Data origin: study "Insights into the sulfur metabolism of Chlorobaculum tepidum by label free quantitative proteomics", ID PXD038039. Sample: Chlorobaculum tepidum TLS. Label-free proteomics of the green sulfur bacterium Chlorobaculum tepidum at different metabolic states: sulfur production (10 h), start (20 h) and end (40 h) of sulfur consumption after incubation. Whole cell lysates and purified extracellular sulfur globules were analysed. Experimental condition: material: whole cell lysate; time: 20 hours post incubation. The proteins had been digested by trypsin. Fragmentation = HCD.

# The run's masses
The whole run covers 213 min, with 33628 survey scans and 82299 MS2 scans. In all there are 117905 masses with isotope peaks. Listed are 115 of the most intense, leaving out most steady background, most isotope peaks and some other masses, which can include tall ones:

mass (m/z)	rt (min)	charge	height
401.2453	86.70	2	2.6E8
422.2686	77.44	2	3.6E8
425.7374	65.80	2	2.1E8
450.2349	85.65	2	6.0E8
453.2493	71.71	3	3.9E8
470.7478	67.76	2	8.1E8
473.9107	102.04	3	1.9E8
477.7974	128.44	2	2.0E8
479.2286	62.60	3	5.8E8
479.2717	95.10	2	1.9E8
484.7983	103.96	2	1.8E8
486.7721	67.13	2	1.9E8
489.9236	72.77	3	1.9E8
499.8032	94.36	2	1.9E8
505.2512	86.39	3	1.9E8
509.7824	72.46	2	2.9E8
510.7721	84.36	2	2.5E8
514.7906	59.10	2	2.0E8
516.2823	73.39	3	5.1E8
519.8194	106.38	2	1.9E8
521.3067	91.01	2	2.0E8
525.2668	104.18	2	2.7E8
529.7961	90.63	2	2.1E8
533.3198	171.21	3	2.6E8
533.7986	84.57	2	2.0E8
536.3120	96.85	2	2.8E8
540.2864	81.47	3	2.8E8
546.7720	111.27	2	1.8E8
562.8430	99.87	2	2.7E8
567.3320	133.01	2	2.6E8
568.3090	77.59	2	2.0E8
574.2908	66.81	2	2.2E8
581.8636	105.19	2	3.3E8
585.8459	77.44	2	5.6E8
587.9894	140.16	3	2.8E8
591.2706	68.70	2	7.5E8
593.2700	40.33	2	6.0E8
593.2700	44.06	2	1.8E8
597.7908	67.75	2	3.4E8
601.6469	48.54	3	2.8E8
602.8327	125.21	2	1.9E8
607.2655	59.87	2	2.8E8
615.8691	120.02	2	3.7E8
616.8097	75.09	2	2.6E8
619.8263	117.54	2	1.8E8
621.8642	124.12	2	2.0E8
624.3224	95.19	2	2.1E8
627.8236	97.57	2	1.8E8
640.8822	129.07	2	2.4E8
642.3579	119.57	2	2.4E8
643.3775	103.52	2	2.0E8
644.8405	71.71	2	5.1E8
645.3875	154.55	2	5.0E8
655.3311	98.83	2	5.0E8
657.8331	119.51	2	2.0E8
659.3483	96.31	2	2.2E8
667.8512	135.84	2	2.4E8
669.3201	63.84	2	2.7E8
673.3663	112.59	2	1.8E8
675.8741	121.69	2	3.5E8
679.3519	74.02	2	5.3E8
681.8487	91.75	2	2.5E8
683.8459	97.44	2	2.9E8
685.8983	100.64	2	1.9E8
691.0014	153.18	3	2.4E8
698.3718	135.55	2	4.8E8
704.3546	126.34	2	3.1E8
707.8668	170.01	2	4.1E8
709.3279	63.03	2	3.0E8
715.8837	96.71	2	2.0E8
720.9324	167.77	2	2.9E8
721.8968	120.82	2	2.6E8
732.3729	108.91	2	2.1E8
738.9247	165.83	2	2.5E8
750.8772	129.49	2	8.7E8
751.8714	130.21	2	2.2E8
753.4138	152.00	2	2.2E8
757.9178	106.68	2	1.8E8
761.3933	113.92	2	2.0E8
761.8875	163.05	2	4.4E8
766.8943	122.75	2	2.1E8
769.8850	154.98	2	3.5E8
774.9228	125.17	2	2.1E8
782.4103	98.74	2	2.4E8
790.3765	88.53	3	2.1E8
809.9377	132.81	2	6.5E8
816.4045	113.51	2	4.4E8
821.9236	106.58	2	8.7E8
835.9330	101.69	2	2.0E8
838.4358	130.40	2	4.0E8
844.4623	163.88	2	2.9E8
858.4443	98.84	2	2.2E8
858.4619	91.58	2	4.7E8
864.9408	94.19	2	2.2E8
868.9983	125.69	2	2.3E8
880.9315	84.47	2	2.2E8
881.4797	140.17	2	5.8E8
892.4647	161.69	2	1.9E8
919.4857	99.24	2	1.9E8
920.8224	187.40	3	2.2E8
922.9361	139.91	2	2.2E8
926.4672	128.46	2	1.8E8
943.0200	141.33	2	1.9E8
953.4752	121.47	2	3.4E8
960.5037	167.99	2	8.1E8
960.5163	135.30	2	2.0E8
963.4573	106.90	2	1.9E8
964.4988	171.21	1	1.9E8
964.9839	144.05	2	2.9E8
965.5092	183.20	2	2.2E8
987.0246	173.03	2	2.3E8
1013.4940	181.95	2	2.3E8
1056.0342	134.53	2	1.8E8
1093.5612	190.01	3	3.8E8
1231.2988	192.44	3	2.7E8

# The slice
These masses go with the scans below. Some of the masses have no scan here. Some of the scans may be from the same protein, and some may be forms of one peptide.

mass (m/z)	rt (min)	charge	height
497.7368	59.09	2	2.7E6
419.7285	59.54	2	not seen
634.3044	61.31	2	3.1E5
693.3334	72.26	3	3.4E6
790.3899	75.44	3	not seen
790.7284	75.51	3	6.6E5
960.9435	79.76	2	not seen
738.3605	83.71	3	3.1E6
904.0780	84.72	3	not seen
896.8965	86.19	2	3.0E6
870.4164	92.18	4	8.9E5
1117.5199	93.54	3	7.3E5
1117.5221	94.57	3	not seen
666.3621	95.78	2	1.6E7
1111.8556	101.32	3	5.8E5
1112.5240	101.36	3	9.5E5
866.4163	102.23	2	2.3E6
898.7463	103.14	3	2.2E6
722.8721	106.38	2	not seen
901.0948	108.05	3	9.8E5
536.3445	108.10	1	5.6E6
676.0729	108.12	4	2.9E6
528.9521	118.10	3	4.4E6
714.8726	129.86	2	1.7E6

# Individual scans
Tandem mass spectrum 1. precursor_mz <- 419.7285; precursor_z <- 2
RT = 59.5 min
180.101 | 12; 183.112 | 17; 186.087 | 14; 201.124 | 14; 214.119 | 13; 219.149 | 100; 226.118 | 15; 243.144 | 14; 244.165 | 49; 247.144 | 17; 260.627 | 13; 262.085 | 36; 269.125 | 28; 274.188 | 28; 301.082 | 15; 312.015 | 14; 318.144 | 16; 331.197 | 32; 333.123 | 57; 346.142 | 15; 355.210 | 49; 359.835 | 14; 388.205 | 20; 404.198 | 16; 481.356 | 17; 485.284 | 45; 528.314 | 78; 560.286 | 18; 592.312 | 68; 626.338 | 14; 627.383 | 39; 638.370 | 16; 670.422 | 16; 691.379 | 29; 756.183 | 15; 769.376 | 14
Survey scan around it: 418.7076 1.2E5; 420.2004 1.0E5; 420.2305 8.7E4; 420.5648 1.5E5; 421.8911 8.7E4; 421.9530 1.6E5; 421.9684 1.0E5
Fragment ions:
m/z 592.312: y5
m/z 691.379: y6
m/z 247.144: b2
m/z 528.314: y5-64
m/z 627.383: y6-64
m/z 219.149: a2
m/z 333.123: internal M(+15.99)NA
Peptide: FVM(+15.99)NAIK
Reliability: 0.90
Competing matches: none
From: Uncharacterized protein (CT1940, Q8KB51)

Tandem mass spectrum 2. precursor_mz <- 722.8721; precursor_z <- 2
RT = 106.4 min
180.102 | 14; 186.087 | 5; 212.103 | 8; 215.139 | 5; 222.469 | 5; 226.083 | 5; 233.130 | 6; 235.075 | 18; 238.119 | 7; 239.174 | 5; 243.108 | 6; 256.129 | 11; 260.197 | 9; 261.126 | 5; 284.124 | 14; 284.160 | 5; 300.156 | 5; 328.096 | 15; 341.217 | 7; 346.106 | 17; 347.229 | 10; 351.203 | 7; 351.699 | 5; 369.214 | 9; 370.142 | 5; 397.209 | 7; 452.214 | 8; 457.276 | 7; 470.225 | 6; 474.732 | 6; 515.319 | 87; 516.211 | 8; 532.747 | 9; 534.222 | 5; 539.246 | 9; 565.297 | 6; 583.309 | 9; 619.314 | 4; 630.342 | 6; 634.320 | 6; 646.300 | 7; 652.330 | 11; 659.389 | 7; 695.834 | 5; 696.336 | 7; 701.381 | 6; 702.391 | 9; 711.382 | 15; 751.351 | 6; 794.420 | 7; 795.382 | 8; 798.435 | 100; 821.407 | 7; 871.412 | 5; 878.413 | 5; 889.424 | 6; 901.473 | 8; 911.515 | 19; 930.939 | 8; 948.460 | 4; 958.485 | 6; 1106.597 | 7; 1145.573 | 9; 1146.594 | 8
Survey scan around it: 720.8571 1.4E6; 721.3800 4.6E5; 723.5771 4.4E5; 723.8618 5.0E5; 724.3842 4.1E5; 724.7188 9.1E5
Fragment ions:
m/z 260.197: y2
m/z 347.229: y3
m/z 515.319: y5
m/z 630.342: y6
m/z 701.381: y7
m/z 798.435: y8
m/z 911.515: y9
m/z 300.156: b3
m/z 534.222: b5
m/z 470.225: b5-64
m/z 516.211: b5-18
m/z 583.309: b6-64
m/z 238.119: internal PAS-18
m/z 256.129: internal PAS
m/z 284.124: internal PAD
m/z 369.214: internal PASL
m/z 397.209: internal LPAD
m/z 452.214: internal PADPA
m/z 539.246: internal PADPAS
Peptide: GLESM(+15.99)LPADPASLK
Reliability: 0.99
Competing matches: none
From: Uncharacterized protein (CT1940, Q8KB51)

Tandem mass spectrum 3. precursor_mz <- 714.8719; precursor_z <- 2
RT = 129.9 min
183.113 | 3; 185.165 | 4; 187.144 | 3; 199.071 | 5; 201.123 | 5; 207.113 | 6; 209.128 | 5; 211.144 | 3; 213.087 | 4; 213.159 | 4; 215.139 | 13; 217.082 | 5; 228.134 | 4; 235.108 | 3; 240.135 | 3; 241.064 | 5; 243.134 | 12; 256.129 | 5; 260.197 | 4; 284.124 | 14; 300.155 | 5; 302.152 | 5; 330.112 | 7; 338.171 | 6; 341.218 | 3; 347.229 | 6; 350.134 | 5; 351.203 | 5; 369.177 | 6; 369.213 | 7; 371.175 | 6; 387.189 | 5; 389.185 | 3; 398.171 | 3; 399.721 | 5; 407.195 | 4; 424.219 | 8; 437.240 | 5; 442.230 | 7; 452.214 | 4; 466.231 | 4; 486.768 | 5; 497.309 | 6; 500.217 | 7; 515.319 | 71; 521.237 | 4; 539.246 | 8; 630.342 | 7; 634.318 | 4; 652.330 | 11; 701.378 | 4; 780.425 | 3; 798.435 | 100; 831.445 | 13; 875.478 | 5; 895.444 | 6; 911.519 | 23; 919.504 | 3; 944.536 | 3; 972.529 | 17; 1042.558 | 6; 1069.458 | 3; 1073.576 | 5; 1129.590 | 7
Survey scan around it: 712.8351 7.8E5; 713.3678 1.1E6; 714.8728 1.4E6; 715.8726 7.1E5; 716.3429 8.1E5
Relative to scan 2, this peptide measures about 16.00 Da lighter. Shared peaks include scan 2's b3, y2, y3, y5, y6, y7, y8 and y9.
Fragment ions:
m/z 260.197: y2
m/z 347.229: y3
m/z 515.319: y5
m/z 630.342: y6
m/z 701.378: y7
m/z 798.435: y8
m/z 399.721: y8^2
m/z 911.519: y9
m/z 1042.558: y10
m/z 1129.590: y11
m/z 300.155: b3
m/z 387.189: b4
m/z 497.309: y5-18
m/z 780.425: y8-18
m/z 369.177: b4-18
m/z 500.217: b5-18
m/z 183.113: internal SL-18
m/z 199.071: internal ES-18
m/z 201.123: internal SL
m/z 211.144: internal LP
m/z 213.087: internal DP
m/z 215.139: internal LE-28
m/z 217.082: internal ES
m/z 243.134: internal LE
m/z 256.129: internal PAS
m/z 284.124: internal PAD
m/z 369.213: internal PASL
m/z 452.214: internal PADPA
m/z 539.246: internal PADPAS
Peptide: GLESMLPADPASLK
Reliability: 0.99
Competing matches: none
From: Uncharacterized protein (CT1940, Q8KB51)

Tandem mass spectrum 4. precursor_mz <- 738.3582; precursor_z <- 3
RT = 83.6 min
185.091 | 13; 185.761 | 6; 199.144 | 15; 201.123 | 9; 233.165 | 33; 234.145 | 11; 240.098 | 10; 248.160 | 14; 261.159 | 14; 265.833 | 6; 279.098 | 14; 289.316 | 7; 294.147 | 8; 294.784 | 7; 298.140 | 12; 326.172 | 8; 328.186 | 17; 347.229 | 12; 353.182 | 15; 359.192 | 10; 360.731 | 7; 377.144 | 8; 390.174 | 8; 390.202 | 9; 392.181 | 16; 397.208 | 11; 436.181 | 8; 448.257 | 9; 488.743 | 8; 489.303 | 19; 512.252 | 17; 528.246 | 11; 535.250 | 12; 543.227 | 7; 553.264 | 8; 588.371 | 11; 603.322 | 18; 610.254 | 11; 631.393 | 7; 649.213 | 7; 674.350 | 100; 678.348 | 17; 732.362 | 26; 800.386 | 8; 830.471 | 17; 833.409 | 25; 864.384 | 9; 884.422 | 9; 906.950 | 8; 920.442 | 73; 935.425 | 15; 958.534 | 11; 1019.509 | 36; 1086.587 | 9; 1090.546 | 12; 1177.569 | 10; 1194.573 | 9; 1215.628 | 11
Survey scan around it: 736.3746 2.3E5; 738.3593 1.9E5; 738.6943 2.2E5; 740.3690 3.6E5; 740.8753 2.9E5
Fragment ions:
m/z 603.322: y6
m/z 732.362: y7
m/z 833.409: y8
m/z 920.442: y9
m/z 1019.509: y10
m/z 1090.546: y11
m/z 1177.569: y12
m/z 298.140: b3
m/z 553.264: b6
m/z 1194.573: b13
m/z 535.250: b6-18
m/z 326.172: internal PVE
m/z 353.182: internal APSP
m/z 359.192: internal AVST
m/z 397.208: internal APVE
Peptide: EAPSPAPVEASSAVSTENGSGIR
Reliability: 0.90
Competing matches: none
From: Uncharacterized protein (CT1940, Q8KB51)
Likely interfering peptide: FLEQQNQVLQTK, charge 2, m/z 738.40; its peaks: y2 248.160, b2 261.159, b3 390.202, y4 489.303, y5 588.371, y7 830.471, y8 958.534, y9 1086.587, y10 1215.628

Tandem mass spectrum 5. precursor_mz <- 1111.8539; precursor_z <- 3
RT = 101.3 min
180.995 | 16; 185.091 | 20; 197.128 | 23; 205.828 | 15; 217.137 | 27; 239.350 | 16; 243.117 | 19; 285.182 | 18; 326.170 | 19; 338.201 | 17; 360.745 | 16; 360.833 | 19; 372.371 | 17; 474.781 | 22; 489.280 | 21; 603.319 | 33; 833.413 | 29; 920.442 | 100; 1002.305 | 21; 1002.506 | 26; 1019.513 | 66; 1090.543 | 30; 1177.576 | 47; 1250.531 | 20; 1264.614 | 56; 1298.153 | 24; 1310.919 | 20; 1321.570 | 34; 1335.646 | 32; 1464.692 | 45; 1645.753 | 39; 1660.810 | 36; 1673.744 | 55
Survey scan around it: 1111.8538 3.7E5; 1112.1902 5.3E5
Compared with scan 4, the neutral mass is about 1120.49 Da heavier. Recurring here: that scan's y6, y8, y9, y10, y11 and y12. Moved by the same mass: that scan's b6 to 1673.744 (b15 here).
Fragment ions:
m/z 489.280: y5
m/z 603.319: y6
m/z 833.413: y8
m/z 920.442: y9
m/z 1019.513: y10
m/z 1090.543: y11
m/z 1177.576: y12
m/z 1264.614: y13
m/z 1335.646: y14
m/z 1464.692: y15
m/z 1660.810: y17
m/z 1250.531: b10
m/z 1321.570: b11
m/z 1673.744: b15
m/z 217.137: a2
m/z 1645.753: a15
m/z 185.091: internal PS
m/z 197.128: internal PV
m/z 326.170: internal PVE
Peptide: LMSYDEPEREAPSPAPVEASSAVSTENGSGIR
Reliability: 0.90
Competing matches: none
From: Uncharacterized protein (CT1940, Q8KB51)

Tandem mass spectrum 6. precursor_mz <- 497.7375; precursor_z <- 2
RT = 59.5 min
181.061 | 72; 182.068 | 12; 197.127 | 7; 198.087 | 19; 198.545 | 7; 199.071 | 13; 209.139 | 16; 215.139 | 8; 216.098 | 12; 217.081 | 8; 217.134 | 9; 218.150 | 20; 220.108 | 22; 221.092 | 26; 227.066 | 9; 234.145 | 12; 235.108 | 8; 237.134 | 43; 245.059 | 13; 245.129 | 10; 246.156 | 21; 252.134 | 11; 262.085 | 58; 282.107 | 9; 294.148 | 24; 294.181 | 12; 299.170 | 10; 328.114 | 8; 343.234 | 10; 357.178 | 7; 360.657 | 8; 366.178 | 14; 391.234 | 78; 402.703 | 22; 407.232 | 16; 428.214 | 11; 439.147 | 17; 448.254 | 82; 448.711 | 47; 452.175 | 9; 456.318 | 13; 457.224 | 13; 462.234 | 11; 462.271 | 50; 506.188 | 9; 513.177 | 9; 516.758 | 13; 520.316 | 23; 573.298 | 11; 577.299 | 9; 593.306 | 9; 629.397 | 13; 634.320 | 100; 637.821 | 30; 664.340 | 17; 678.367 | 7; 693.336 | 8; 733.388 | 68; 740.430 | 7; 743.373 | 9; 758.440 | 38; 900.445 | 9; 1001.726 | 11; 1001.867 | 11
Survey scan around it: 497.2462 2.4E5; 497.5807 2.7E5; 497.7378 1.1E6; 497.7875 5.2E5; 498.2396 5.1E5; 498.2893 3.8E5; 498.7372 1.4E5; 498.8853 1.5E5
Fragment ions:
m/z 294.181: y2
m/z 391.234: y3
m/z 462.271: y4
m/z 577.299: y5
m/z 634.320: y6
m/z 733.388: y7
m/z 262.085: b2
m/z 198.087: b2-64
m/z 245.059: b2-17
Peptide: NM(+15.99)VGDAPFK
Reliability: 0.99
Competing matches: none
From: Uncharacterized protein (CT1940, Q8KB51)
Likely interfering peptide: VHELNAIAK, charge 2, m/z 497.79; its peaks: y2 218.150, b2 237.134, b3 366.178, b5 593.306, y6 629.397, b6 664.340, y7 758.440

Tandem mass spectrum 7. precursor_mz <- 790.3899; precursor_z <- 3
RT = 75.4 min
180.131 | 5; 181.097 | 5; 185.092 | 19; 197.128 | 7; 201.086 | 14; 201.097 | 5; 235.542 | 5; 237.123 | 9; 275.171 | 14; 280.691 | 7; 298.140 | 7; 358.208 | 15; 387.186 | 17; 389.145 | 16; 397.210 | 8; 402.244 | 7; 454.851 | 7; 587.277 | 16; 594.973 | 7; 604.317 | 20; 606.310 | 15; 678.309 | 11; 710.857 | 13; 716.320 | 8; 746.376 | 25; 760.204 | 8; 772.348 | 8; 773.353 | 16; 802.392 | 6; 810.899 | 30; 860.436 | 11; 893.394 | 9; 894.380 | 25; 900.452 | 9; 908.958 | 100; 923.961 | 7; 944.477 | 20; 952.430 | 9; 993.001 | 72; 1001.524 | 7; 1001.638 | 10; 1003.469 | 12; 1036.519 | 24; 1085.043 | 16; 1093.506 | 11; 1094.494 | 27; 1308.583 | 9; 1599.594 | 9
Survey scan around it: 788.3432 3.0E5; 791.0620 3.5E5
Fragment ions:
m/z 710.857: y14^2
m/z 746.376: y15^2
m/z 810.899: y16^2
m/z 860.436: y17^2
m/z 908.958: y18^2
m/z 944.477: y19^2
m/z 993.001: y20^2
m/z 1036.519: y21^2
m/z 1085.043: y22^2
m/z 201.086: b2
m/z 298.140: b3
m/z 802.392: y16-17^2
m/z 900.452: y18-17^2
m/z 185.092: internal PS
m/z 197.128: internal PV
m/z 387.186: internal VEAS
m/z 397.210: internal APVE
Peptide: EAPSPAPVEASSAVSTENGSGIRR
Reliability: 0.90
Competing matches: none
From: Uncharacterized protein (CT1940, Q8KB51)

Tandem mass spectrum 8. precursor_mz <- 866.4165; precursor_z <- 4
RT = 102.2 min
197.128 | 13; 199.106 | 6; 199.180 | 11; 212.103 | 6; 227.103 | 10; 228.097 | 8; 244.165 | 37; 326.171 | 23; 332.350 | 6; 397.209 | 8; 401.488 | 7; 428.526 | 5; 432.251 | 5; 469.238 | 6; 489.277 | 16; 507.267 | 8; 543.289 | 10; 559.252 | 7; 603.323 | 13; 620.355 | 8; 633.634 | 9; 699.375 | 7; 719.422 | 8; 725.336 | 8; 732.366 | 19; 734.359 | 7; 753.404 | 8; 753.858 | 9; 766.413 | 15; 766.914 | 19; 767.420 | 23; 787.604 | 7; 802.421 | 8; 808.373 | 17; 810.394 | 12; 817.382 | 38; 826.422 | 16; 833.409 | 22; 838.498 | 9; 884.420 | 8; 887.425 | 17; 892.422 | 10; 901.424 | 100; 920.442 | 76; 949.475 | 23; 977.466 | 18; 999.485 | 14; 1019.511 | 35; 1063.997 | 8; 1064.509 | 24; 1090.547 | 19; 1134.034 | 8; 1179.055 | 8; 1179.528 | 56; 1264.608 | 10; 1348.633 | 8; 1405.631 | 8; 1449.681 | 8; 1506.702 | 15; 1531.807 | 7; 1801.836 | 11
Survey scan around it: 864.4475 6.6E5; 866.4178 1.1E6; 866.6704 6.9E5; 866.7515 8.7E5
Fragment ions:
m/z 432.251: y4
m/z 489.277: y5
m/z 603.323: y6
m/z 732.366: y7
m/z 833.409: y8
m/z 920.442: y9
m/z 1019.511: y10
m/z 1090.547: y11
m/z 1264.608: y13
m/z 1449.681: b12
m/z 725.336: b12^2
m/z 817.382: b14^2
m/z 1801.836: b16
m/z 901.424: b16^2
m/z 633.634: b17^3
m/z 999.485: b18^2
m/z 1063.997: b19^2
m/z 949.475: y20-18^2
m/z 808.373: b14-18^2
m/z 892.422: b16-18^2
m/z 1134.034: b21-18^2
m/z 1506.702: b29-18^2
m/z 197.128: internal PV
m/z 199.106: internal EP-28
m/z 227.103: internal EP
m/z 326.171: internal PVE
m/z 397.209: internal APVE
Peptide: KLMSYDEPEREAPSPAPVEASSAVSTENGSGIR with an M+1 precursor
Reliability: 0.90
Competing matches: none
From: Uncharacterized protein (CT1940, Q8KB51)

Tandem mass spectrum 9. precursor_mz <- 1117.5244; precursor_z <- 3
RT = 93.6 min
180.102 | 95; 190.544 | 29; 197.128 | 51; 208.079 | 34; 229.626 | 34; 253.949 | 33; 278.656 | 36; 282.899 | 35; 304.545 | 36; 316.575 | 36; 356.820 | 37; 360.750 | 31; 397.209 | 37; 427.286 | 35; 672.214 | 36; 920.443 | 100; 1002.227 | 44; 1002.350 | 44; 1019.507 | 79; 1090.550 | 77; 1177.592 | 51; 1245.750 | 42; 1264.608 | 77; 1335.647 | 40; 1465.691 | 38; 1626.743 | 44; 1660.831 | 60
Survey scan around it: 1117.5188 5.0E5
Fragment ions:
m/z 920.443: y9
m/z 1019.507: y10
m/z 1090.550: y11
m/z 1177.592: y12
m/z 1264.608: y13
m/z 1335.647: y14
m/z 1660.831: y17
m/z 197.128: b2-64
m/z 397.209: internal APVE
Peptide: LM(+15.99)SYDEPEREAPSPAPVEASSAVSTENGSGIR with an M+1 precursor
Reliability: 0.55
Competing matches: none
From: Uncharacterized protein (CT1940, Q8KB51), if the peptide is right

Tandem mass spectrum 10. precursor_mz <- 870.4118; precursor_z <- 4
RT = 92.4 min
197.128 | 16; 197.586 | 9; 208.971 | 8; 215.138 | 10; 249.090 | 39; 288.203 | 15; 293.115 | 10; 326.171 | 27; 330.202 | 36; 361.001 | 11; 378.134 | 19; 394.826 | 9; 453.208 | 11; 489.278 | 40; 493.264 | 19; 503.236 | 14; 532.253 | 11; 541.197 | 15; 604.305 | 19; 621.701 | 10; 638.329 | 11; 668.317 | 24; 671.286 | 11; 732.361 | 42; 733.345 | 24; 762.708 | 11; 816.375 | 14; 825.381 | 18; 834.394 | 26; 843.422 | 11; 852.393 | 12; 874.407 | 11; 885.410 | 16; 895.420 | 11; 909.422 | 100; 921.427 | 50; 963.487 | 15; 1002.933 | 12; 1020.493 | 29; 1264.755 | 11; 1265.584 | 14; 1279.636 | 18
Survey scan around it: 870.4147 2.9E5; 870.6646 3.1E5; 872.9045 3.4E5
Fragment ions:
m/z 288.203: y2
m/z 489.278: y5
m/z 604.305: y6
m/z 733.345: y7
m/z 834.394: y8
m/z 921.427: y9
m/z 1020.493: y10
m/z 1265.584: b10
m/z 825.381: b14^2
m/z 909.422: b16^2
m/z 197.128: internal PV
m/z 326.171: internal PVE
Peptide: KLM(+15.99)SYDEPEREAPSPAPVEASSAVSTEN(+0.98)GSGIR
Reliability: 0.85
Competing matches: none
From: Uncharacterized protein (CT1940, Q8KB51)

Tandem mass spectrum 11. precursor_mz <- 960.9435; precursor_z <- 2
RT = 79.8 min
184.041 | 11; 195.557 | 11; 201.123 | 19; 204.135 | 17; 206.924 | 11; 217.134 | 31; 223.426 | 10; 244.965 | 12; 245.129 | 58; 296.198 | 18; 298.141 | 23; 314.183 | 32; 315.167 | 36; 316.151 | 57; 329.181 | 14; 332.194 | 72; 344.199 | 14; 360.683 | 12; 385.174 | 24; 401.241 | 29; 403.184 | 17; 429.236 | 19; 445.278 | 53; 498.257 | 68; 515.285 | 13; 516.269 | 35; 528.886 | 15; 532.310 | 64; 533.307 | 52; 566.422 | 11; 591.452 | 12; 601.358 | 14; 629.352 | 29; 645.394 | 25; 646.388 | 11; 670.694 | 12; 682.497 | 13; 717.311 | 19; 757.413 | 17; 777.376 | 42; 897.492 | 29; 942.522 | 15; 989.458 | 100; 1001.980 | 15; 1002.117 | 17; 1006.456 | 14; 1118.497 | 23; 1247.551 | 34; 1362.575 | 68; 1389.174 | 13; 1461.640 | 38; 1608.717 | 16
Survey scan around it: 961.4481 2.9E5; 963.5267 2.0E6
Fragment ions:
m/z 533.307: y5
m/z 777.376: y7
m/z 989.458: y9
m/z 1118.497: y10
m/z 1247.551: y11
m/z 1362.575: y12
m/z 1461.640: y13
m/z 1608.717: y14
m/z 344.199: internal PFV
m/z 717.311: internal PFVDEE
Peptide: KSPFVDEEPDEDGSTIR
Reliability: 0.99
Competing matches: none
From: Uncharacterized protein (CT1940, Q8KB51)

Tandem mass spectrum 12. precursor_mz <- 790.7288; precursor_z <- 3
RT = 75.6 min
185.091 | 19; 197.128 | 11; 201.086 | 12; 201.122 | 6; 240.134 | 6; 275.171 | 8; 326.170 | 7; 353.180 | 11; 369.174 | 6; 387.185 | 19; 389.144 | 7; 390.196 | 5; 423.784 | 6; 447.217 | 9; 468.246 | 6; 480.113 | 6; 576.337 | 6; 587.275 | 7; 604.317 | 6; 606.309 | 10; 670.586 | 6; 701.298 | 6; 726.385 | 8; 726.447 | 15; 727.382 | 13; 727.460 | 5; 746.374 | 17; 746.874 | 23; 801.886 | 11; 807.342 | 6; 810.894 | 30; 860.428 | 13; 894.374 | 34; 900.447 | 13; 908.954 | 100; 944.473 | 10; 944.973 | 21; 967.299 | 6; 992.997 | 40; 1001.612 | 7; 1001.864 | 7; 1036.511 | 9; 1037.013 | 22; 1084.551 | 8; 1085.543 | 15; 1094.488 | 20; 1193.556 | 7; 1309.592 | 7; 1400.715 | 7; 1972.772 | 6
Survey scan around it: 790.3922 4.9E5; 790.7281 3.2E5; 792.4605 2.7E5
Fragment ions:
m/z 746.374: y15^2
m/z 810.894: y16^2
m/z 860.428: y17^2
m/z 908.954: y18^2
m/z 944.473: y19^2
m/z 992.997: y20^2
m/z 1036.511: y21^2
m/z 201.086: b2
m/z 801.886: y16-18^2
m/z 900.447: y18-17^2
m/z 326.170: internal PVE
m/z 353.180: internal APSP
m/z 387.185: internal VEAS
m/z 746.874: y15^2+i
m/z 944.973: y19^2+i
m/z 1037.013: y21^2+i
Peptide: EAPSPAPVEASSAVSTENGSGIRR with an M+1 precursor
Reliability: 0.90
Competing matches: none
From: Uncharacterized protein (CT1940, Q8KB51)

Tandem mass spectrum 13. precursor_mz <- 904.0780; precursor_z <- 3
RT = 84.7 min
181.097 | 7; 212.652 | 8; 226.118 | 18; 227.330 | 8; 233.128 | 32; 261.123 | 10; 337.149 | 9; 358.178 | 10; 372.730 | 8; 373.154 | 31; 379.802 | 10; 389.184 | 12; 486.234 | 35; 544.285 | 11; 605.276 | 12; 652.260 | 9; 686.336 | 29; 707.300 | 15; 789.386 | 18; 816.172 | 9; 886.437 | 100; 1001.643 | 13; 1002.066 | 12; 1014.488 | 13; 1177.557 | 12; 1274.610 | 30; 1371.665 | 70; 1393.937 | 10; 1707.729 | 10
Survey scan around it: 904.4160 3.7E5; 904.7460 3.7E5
Fragment ions:
m/z 544.285: y6
m/z 789.386: y9
m/z 886.437: y10
m/z 1014.488: y11
m/z 1177.557: y12
m/z 1274.610: y13
m/z 1371.665: y14
m/z 686.336: y14^2
m/z 707.300: b7
m/z 226.118: internal QP
m/z 233.128: internal PY-28
m/z 261.123: internal PY
m/z 358.178: internal PYP
m/z 373.154: internal PQM(+15.99)
m/z 389.184: internal PYQ
m/z 486.234: internal PPYQ
Peptide: ASAGYEQPQM(+15.99)PYPPYQPSGTGGASPR
Reliability: 0.90
Competing matches: none
From: Uncharacterized protein (CT1940, Q8KB51)

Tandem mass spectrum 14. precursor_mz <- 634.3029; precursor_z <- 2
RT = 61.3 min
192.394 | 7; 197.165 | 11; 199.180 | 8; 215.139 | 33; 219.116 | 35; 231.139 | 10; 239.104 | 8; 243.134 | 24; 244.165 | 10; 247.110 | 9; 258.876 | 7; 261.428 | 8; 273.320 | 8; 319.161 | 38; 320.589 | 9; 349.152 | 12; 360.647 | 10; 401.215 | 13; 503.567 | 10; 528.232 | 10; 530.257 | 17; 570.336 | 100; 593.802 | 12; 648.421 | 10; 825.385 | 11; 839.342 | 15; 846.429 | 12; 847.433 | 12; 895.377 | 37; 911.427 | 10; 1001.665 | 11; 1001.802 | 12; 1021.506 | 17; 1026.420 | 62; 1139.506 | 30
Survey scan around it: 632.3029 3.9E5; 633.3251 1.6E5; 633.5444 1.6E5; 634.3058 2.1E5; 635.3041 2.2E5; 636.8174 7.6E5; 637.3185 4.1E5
Fragment ions:
m/z 401.215: y3
m/z 530.257: y4
m/z 895.377: y7
m/z 1026.420: y8
m/z 1139.506: y9
Peptide: KLMSYDEPER
Reliability: 0.99
Competing matches: none
From: Uncharacterized protein (CT1940, Q8KB51)

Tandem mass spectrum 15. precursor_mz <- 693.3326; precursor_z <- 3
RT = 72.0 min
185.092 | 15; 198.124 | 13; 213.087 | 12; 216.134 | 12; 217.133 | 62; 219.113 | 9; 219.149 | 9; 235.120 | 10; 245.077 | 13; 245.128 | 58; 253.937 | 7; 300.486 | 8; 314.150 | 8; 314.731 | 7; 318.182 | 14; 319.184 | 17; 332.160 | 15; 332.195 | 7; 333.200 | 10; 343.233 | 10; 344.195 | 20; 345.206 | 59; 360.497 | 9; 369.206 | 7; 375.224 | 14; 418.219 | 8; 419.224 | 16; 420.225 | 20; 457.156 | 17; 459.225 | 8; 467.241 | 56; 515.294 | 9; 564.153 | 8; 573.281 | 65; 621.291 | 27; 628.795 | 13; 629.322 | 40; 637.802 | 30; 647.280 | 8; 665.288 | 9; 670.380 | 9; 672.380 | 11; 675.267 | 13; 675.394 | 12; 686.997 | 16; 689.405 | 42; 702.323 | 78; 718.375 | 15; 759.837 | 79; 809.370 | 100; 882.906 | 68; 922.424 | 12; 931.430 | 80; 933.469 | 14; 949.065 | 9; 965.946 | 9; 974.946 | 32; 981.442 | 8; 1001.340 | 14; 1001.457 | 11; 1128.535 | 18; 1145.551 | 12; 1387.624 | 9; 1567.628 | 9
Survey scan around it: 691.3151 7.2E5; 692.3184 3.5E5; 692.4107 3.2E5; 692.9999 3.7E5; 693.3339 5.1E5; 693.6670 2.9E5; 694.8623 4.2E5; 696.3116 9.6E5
Fragment ions:
m/z 689.405: y6
m/z 345.206: y6^2
m/z 933.469: y8
m/z 467.241: y8^2
m/z 1145.551: y10
m/z 573.281: y10^2
m/z 637.802: y11^2
m/z 702.323: y12^2
m/z 759.837: y13^2
m/z 809.370: y14^2
m/z 882.906: y15^2
m/z 931.430: y16^2
m/z 621.291: y16^3
m/z 974.946: y17^2
m/z 216.134: b2
m/z 672.380: y6-17
m/z 1128.535: y10-17
m/z 628.795: y11-18^2
m/z 922.424: y16-18^2
m/z 965.946: y17-18^2
m/z 198.124: b2-18
m/z 686.997: p-18^3
m/z 185.092: internal SP
m/z 213.087: internal PD
m/z 217.133: internal PF-28
m/z 245.077: internal DE
m/z 245.128: internal PF
m/z 314.150: internal SPF-18
m/z 332.160: internal SPF
m/z 344.195: internal PFV
m/z 457.156: internal PDED
m/z 459.225: internal PFVD
Peptide: KSPFVDEEPDEDGSTIRR with an M+1 precursor
Reliability: 0.99
Competing matches: none
From: Uncharacterized protein (CT1940, Q8KB51)

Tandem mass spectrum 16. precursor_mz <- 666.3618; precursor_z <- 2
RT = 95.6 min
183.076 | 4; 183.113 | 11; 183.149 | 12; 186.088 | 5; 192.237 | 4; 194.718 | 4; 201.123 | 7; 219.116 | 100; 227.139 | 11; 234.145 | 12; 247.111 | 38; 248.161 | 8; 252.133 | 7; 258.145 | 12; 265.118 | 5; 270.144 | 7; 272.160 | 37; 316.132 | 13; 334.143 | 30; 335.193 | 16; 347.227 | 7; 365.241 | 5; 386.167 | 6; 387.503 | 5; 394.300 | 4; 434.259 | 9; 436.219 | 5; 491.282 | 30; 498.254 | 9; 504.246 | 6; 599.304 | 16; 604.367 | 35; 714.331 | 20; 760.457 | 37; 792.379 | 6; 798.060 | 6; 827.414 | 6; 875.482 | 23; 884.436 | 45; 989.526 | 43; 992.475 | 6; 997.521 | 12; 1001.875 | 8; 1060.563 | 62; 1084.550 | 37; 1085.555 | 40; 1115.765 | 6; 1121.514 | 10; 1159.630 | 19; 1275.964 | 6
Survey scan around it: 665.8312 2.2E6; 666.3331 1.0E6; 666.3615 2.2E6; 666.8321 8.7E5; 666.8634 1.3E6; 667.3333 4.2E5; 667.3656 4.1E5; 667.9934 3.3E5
Fragment ions:
m/z 234.145: y2
m/z 347.227: y3
m/z 434.259: y4
m/z 491.282: y5
m/z 604.367: y6
m/z 760.457: y8
m/z 875.482: y9
m/z 989.526: y10
m/z 1060.563: y11
m/z 1159.630: y12
m/z 272.160: b3
m/z 258.145: internal LGS
m/z 386.167: internal NDGV
Peptide: TAVANDGVLGSLSK
Reliability: 0.99
Competing matches: none
From: Uncharacterized protein (CT1940, Q8KB51)
Likely interfering peptide: M(+15.99)VSLGIDTYSTK, charge 2, m/z 665.83; its peaks: b2 247.111, y2 248.161, b3 334.143, y3 335.193, y4 498.254, b5 504.246, y5 599.304, y6 714.331, y7 827.414, y8 884.436, y9 997.521, y10 1084.550

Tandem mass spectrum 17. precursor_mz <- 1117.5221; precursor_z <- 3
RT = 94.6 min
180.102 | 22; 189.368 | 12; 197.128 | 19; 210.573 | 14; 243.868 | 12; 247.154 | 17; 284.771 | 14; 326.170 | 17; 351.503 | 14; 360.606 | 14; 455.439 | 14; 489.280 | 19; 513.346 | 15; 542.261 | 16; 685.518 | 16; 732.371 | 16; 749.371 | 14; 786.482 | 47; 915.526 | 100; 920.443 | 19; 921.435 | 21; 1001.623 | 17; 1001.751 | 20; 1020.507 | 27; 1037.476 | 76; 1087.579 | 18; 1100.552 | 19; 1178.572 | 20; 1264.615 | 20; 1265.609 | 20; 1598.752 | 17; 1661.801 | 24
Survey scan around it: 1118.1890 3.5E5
Compared with scan 10, the neutral mass is about 128.07 Da lighter. The peaks in common include that scan's y5, y9 and y10.
Fragment ions:
m/z 489.280: y5
m/z 921.435: y9
m/z 1020.507: y10
m/z 1178.572: y12
m/z 1265.609: y13
m/z 1661.801: y17
m/z 197.128: b2-64
Peptide: LM(+15.99)SYDEPEREAPSPAPVEASSAVSTEN(+0.98)GSGIR
Reliability: 0.50
Competing matches: LM(+15.99)SYDEPEREAPSPAPVEASSAVSTENGSGIR with an M+1 precursor - 0.05
From: Uncharacterized protein (CT1940, Q8KB51), if the peptide is right

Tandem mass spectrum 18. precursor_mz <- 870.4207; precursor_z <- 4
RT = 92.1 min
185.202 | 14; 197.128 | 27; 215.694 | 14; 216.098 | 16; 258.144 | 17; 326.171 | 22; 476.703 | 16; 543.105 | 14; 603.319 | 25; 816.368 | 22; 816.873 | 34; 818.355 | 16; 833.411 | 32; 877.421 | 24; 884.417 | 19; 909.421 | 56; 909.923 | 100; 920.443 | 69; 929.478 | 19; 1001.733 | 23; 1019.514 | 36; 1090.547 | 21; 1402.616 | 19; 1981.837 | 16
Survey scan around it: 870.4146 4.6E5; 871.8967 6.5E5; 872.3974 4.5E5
Fragment ions:
m/z 603.319: y6
m/z 833.411: y8
m/z 920.443: y9
m/z 1019.514: y10
m/z 1090.547: y11
m/z 909.421: b16^2
m/z 197.128: internal PV
m/z 258.144: internal SAV
m/z 326.171: internal PVE
m/z 909.923: b16^2+i
Peptide: KLM(+15.99)SYDEPEREAPSPAPVEASSAVSTENGSGIR with an M+1 precursor
Reliability: 0.55
Competing matches: none
From: Uncharacterized protein (CT1940, Q8KB51), if the peptide is right

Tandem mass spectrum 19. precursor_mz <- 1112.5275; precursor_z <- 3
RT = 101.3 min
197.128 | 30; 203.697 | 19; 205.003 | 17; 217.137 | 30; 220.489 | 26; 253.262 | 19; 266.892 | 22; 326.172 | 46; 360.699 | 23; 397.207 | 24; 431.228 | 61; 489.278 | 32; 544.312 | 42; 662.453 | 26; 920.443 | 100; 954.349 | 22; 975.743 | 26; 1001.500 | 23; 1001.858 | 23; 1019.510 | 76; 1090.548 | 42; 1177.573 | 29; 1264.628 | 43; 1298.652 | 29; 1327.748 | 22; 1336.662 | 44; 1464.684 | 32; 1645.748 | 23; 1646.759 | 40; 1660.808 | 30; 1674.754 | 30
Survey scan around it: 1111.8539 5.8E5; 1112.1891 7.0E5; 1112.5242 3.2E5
Fragment ions:
m/z 489.278: y5
m/z 920.443: y9
m/z 1019.510: y10
m/z 1090.548: y11
m/z 1177.573: y12
m/z 1264.628: y13
m/z 1464.684: y15
m/z 1660.808: y17
m/z 1001.500: y10-18
m/z 217.137: a2
m/z 197.128: internal PV
m/z 326.172: internal PVE
m/z 397.207: internal APVE
Peptide: LMSYDEPEREAPSPAPVEASSAVSTENGSGIR with an M+2 precursor
Reliability: 0.90
Competing matches: none
From: Uncharacterized protein (CT1940, Q8KB51)

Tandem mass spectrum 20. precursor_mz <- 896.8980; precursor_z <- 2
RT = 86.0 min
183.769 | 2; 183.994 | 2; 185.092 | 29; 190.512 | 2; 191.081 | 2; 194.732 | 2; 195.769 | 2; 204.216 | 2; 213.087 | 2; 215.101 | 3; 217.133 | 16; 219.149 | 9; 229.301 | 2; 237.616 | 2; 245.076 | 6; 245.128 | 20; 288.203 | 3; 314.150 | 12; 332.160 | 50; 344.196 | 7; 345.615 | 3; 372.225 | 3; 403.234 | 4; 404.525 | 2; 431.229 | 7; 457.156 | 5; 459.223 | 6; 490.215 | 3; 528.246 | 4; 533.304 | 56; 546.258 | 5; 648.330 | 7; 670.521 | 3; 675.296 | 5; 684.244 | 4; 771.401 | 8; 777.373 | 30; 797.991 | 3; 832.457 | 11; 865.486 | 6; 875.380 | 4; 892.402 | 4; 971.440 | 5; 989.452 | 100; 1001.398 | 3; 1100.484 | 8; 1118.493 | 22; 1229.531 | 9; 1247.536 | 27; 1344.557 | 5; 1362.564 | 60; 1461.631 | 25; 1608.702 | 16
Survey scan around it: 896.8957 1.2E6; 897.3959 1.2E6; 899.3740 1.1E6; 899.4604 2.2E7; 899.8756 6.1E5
Against scan 11, this peptide measures about 128.09 Da lighter. Recurring here: that scan's y5, y7, y9, y10, y11, y12, y13 and y14.
Fragment ions:
m/z 288.203: y2
m/z 533.304: y5
m/z 648.330: y6
m/z 777.373: y7
m/z 892.402: y8
m/z 989.452: y9
m/z 1118.493: y10
m/z 1247.536: y11
m/z 1362.564: y12
m/z 1461.631: y13
m/z 1608.702: y14
m/z 185.092: b2
m/z 332.160: b3
m/z 431.229: b4
m/z 546.258: b5
m/z 675.296: b6
m/z 372.225: y3-17
m/z 875.380: y8-17
m/z 971.440: y9-18
m/z 1100.484: y10-18
m/z 1229.531: y11-18
m/z 1344.557: y12-18
m/z 314.150: b3-18
m/z 528.246: b5-18
m/z 403.234: a4
m/z 213.087: internal PD
m/z 215.101: internal VD
m/z 217.133: internal PF-28
m/z 245.076: internal DE
m/z 245.128: internal PF
m/z 344.196: internal PFV
m/z 457.156: internal PDED
m/z 459.223: internal PFVD
Peptide: SPFVDEEPDEDGSTIR
Reliability: 0.99
Competing matches: none
From: Uncharacterized protein (CT1940, Q8KB51)

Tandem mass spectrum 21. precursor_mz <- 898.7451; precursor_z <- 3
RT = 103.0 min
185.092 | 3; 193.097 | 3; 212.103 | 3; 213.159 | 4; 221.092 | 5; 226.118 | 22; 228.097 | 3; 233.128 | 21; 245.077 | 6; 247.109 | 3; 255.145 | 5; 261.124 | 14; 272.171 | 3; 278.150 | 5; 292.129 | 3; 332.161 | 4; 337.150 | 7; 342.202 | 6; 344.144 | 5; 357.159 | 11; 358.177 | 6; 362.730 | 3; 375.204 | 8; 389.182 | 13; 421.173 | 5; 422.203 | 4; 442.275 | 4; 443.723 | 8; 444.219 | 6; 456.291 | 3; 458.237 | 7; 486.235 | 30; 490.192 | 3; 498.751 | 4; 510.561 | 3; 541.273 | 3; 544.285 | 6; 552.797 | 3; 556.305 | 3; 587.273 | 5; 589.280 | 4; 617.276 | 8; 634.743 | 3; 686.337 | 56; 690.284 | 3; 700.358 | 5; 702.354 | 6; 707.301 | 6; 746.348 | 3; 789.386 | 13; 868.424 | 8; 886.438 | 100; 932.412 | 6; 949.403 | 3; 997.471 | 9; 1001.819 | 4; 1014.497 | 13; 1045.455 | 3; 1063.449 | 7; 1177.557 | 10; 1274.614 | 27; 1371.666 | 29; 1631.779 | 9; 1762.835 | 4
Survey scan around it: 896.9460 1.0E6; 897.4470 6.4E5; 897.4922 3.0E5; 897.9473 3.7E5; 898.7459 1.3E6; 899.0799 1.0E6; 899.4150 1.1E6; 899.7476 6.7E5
Against scan 13, this peptide measures about 16.00 Da lighter. Recurring here: that scan's y6, y9, y10, y11, y12, y13, y14 and y14^2.
Fragment ions:
m/z 272.171: y2
m/z 544.285: y6
m/z 702.354: y8
m/z 789.386: y9
m/z 886.438: y10
m/z 443.723: y10^2
m/z 1014.497: y11
m/z 1177.557: y12
m/z 589.280: y12^2
m/z 1274.614: y13
m/z 1371.666: y14
m/z 686.337: y14^2
m/z 1631.779: y16
m/z 1762.835: y17
m/z 707.301: b7
m/z 932.412: b9
m/z 1063.449: b10
m/z 255.145: y2-17
m/z 868.424: y10-18
m/z 997.471: y11-17
m/z 498.751: y11-18^2
m/z 212.103: b3-18
m/z 185.092: internal PS
m/z 193.097: internal GY-28
m/z 221.092: internal GY
m/z 226.118: internal QP
m/z 233.128: internal PY-28
m/z 261.124: internal PY
m/z 292.129: internal YQ
m/z 357.159: internal PQM
m/z 358.177: internal PYP
m/z 389.182: internal PYQ
m/z 421.173: internal YEQ
m/z 486.235: internal PPYQ
m/z 617.276: internal PQMPY
m/z 746.348: internal PYPPYQ
Peptide: ASAGYEQPQMPYPPYQPSGTGGASPR
Reliability: 0.90
Competing matches: none
From: Uncharacterized protein (CT1940, Q8KB51)

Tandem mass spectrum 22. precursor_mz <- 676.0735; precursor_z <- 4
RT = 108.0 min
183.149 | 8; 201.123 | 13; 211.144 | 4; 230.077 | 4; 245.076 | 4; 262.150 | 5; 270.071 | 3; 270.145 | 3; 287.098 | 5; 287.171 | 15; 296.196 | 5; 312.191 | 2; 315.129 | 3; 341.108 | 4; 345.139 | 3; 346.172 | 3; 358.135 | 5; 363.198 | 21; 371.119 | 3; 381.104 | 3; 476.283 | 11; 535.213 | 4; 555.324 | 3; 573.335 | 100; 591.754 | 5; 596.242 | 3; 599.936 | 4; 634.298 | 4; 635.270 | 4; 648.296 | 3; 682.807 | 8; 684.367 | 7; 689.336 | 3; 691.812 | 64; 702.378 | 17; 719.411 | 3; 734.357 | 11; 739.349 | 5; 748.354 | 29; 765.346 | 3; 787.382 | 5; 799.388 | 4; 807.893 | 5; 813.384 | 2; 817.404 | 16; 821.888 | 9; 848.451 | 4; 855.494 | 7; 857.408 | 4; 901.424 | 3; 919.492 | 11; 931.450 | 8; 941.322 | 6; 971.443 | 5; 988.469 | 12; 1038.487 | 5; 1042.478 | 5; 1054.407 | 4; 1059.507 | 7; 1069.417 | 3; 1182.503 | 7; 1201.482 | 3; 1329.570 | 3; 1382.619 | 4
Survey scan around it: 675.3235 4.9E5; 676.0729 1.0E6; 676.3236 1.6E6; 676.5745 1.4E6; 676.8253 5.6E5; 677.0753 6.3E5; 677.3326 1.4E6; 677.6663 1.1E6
Fragment ions:
m/z 262.150: y2
m/z 363.198: y3
m/z 476.283: y4
m/z 573.335: y5
m/z 287.171: y5^2
m/z 702.378: y6
m/z 817.404: y7
m/z 931.450: y8
m/z 988.469: y9
m/z 1059.507: y10
m/z 201.123: b2
m/z 787.382: b7
m/z 901.424: b8
m/z 1038.487: b9
m/z 634.298: b12^2
m/z 1382.619: b13
m/z 691.812: b13^2
m/z 748.354: b14^2
m/z 821.888: b15^2
m/z 857.408: b16^2
m/z 346.172: y3-17
m/z 555.324: y5-18
m/z 684.367: y6-18
m/z 799.388: y7-18
m/z 971.443: y9-17
m/z 1042.478: y10-17
m/z 296.196: b3-18
m/z 682.807: b13-18^2
m/z 739.349: b14-18^2
m/z 183.149: internal PI-28
m/z 211.144: internal PI
m/z 230.077: internal DN
m/z 245.076: internal DE
m/z 287.098: internal GND
m/z 312.191: internal PIT
m/z 345.139: internal TGAD
m/z 358.135: internal AGND
Peptide: ISIKDDDNHTGADLFAGNDEPITSR
Reliability: 0.99
Competing matches: none
From: Uncharacterized protein (CT1940, Q8KB51)

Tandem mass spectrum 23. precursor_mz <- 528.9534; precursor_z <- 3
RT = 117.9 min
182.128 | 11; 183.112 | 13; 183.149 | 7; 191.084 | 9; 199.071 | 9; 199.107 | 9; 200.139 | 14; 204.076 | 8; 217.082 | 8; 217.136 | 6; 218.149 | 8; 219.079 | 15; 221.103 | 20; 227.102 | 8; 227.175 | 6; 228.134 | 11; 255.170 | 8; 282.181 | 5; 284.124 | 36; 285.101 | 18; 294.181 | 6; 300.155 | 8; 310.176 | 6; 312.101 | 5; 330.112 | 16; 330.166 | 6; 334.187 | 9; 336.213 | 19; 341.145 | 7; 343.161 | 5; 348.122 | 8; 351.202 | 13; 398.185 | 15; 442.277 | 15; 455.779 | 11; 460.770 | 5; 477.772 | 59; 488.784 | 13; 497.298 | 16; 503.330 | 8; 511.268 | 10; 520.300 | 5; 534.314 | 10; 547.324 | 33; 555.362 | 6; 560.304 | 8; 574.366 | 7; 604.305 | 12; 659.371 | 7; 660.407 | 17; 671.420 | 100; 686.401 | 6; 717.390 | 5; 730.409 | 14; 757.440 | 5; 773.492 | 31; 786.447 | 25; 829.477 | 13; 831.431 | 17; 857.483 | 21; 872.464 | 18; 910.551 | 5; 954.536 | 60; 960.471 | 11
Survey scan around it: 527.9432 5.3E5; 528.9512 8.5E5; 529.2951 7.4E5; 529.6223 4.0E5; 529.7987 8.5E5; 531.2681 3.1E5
Relative to scan 3, this peptide measures about 156.11 Da heavier. Recurring here: scan 3's b3. Shifted by that mass: that scan's y3 to 503.330 (y4 here), y5 to 671.420 (y6 here), y6 to 786.447 (y7 here), y7 to 857.483 (y8 here), y8 to 954.536 (y9 here).
Fragment ions:
m/z 503.330: y4
m/z 574.366: y5
m/z 671.420: y6
m/z 336.213: y6^2
m/z 786.447: y7
m/z 857.483: y8
m/z 954.536: y9
m/z 477.772: y9^2
m/z 534.314: y10^2
m/z 300.155: b3
m/z 200.139: y3-17^2
m/z 282.181: internal LPA
m/z 284.124: internal PAD
m/z 330.112: internal ESM-18
m/z 330.166: internal LES
m/z 348.122: internal ESM
Peptide: GLESMLPADPASLKR
Reliability: 0.99
Competing matches: none
From: Uncharacterized protein (CT1940, Q8KB51)
Likely interfering peptide: M(+15.99)HLLPVGFK, charge 2, m/z 529.30; its peaks: b2 285.101, y2 294.181, y3 351.202, b3 398.185, b4 511.268, y5 547.324, y6 660.407, y7 773.492, y8 910.551

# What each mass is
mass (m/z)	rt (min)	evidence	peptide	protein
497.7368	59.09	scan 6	NM(+15.99)VGDAPFK	Uncharacterized protein (Q8KB51)
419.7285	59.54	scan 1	FVM(+15.99)NAIK	Uncharacterized protein (Q8KB51)
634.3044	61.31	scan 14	KLMSYDEPER	Uncharacterized protein (Q8KB51)
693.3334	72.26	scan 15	KSPFVDEEPDEDGSTIRR with an M+1 precursor	Uncharacterized protein (Q8KB51)
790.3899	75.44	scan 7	EAPSPAPVEASSAVSTENGSGIRR	Uncharacterized protein (Q8KB51)
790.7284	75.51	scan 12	EAPSPAPVEASSAVSTENGSGIRR with an M+1 precursor	Uncharacterized protein (Q8KB51)
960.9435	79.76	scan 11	KSPFVDEEPDEDGSTIR	Uncharacterized protein (Q8KB51)
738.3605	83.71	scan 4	EAPSPAPVEASSAVSTENGSGIR	Uncharacterized protein (Q8KB51)
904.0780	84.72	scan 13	ASAGYEQPQM(+15.99)PYPPYQPSGTGGASPR	Uncharacterized protein (Q8KB51)
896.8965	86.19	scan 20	SPFVDEEPDEDGSTIR	Uncharacterized protein (Q8KB51)
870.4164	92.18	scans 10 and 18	KLM(+15.99)SYDEPEREAPSPAPVEASSAVSTEN(+0.98)GSGIR	Uncharacterized protein (Q8KB51)
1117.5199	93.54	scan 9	LM(+15.99)SYDEPEREAPSPAPVEASSAVSTENGSGIR with an M+1 precursor (uncertain)	Uncharacterized protein (Q8KB51), if the peptide is right
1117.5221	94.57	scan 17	LM(+15.99)SYDEPEREAPSPAPVEASSAVSTEN(+0.98)GSGIR (uncertain)	Uncharacterized protein (Q8KB51), if the peptide is right
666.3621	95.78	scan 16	TAVANDGVLGSLSK	Uncharacterized protein (Q8KB51)
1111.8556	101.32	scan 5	LMSYDEPEREAPSPAPVEASSAVSTENGSGIR	Uncharacterized protein (Q8KB51)
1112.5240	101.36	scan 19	LMSYDEPEREAPSPAPVEASSAVSTENGSGIR with an M+2 precursor	Uncharacterized protein (Q8KB51)
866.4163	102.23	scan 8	KLMSYDEPEREAPSPAPVEASSAVSTENGSGIR with an M+1 precursor	Uncharacterized protein (Q8KB51)
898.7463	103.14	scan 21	ASAGYEQPQMPYPPYQPSGTGGASPR	Uncharacterized protein (Q8KB51)
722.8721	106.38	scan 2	GLESM(+15.99)LPADPASLK	Uncharacterized protein (Q8KB51)
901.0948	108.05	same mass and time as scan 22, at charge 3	ISIKDDDNHTGADLFAGNDEPITSR	Uncharacterized protein (Q8KB51)
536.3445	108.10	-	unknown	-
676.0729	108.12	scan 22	ISIKDDDNHTGADLFAGNDEPITSR	Uncharacterized protein (Q8KB51)
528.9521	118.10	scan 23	GLESMLPADPASLKR	Uncharacterized protein (Q8KB51)
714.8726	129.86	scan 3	GLESMLPADPASLK	Uncharacterized protein (Q8KB51)

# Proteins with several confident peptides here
- Scans 1, 2, 3, 4, 5, 6, 7, 8, 10, 11, 12, 13, 14, 15, 16, 19, 20, 21, 22 and 23: 15 peptides of Uncharacterized protein (CT1940, Q8KB51). These scans cover residues 197-222, 232-246, 253-261, 300-320, 355-372, 375-399 and 440-473 of its 680 residues. Scans 9, 17 and 18 may belong here too.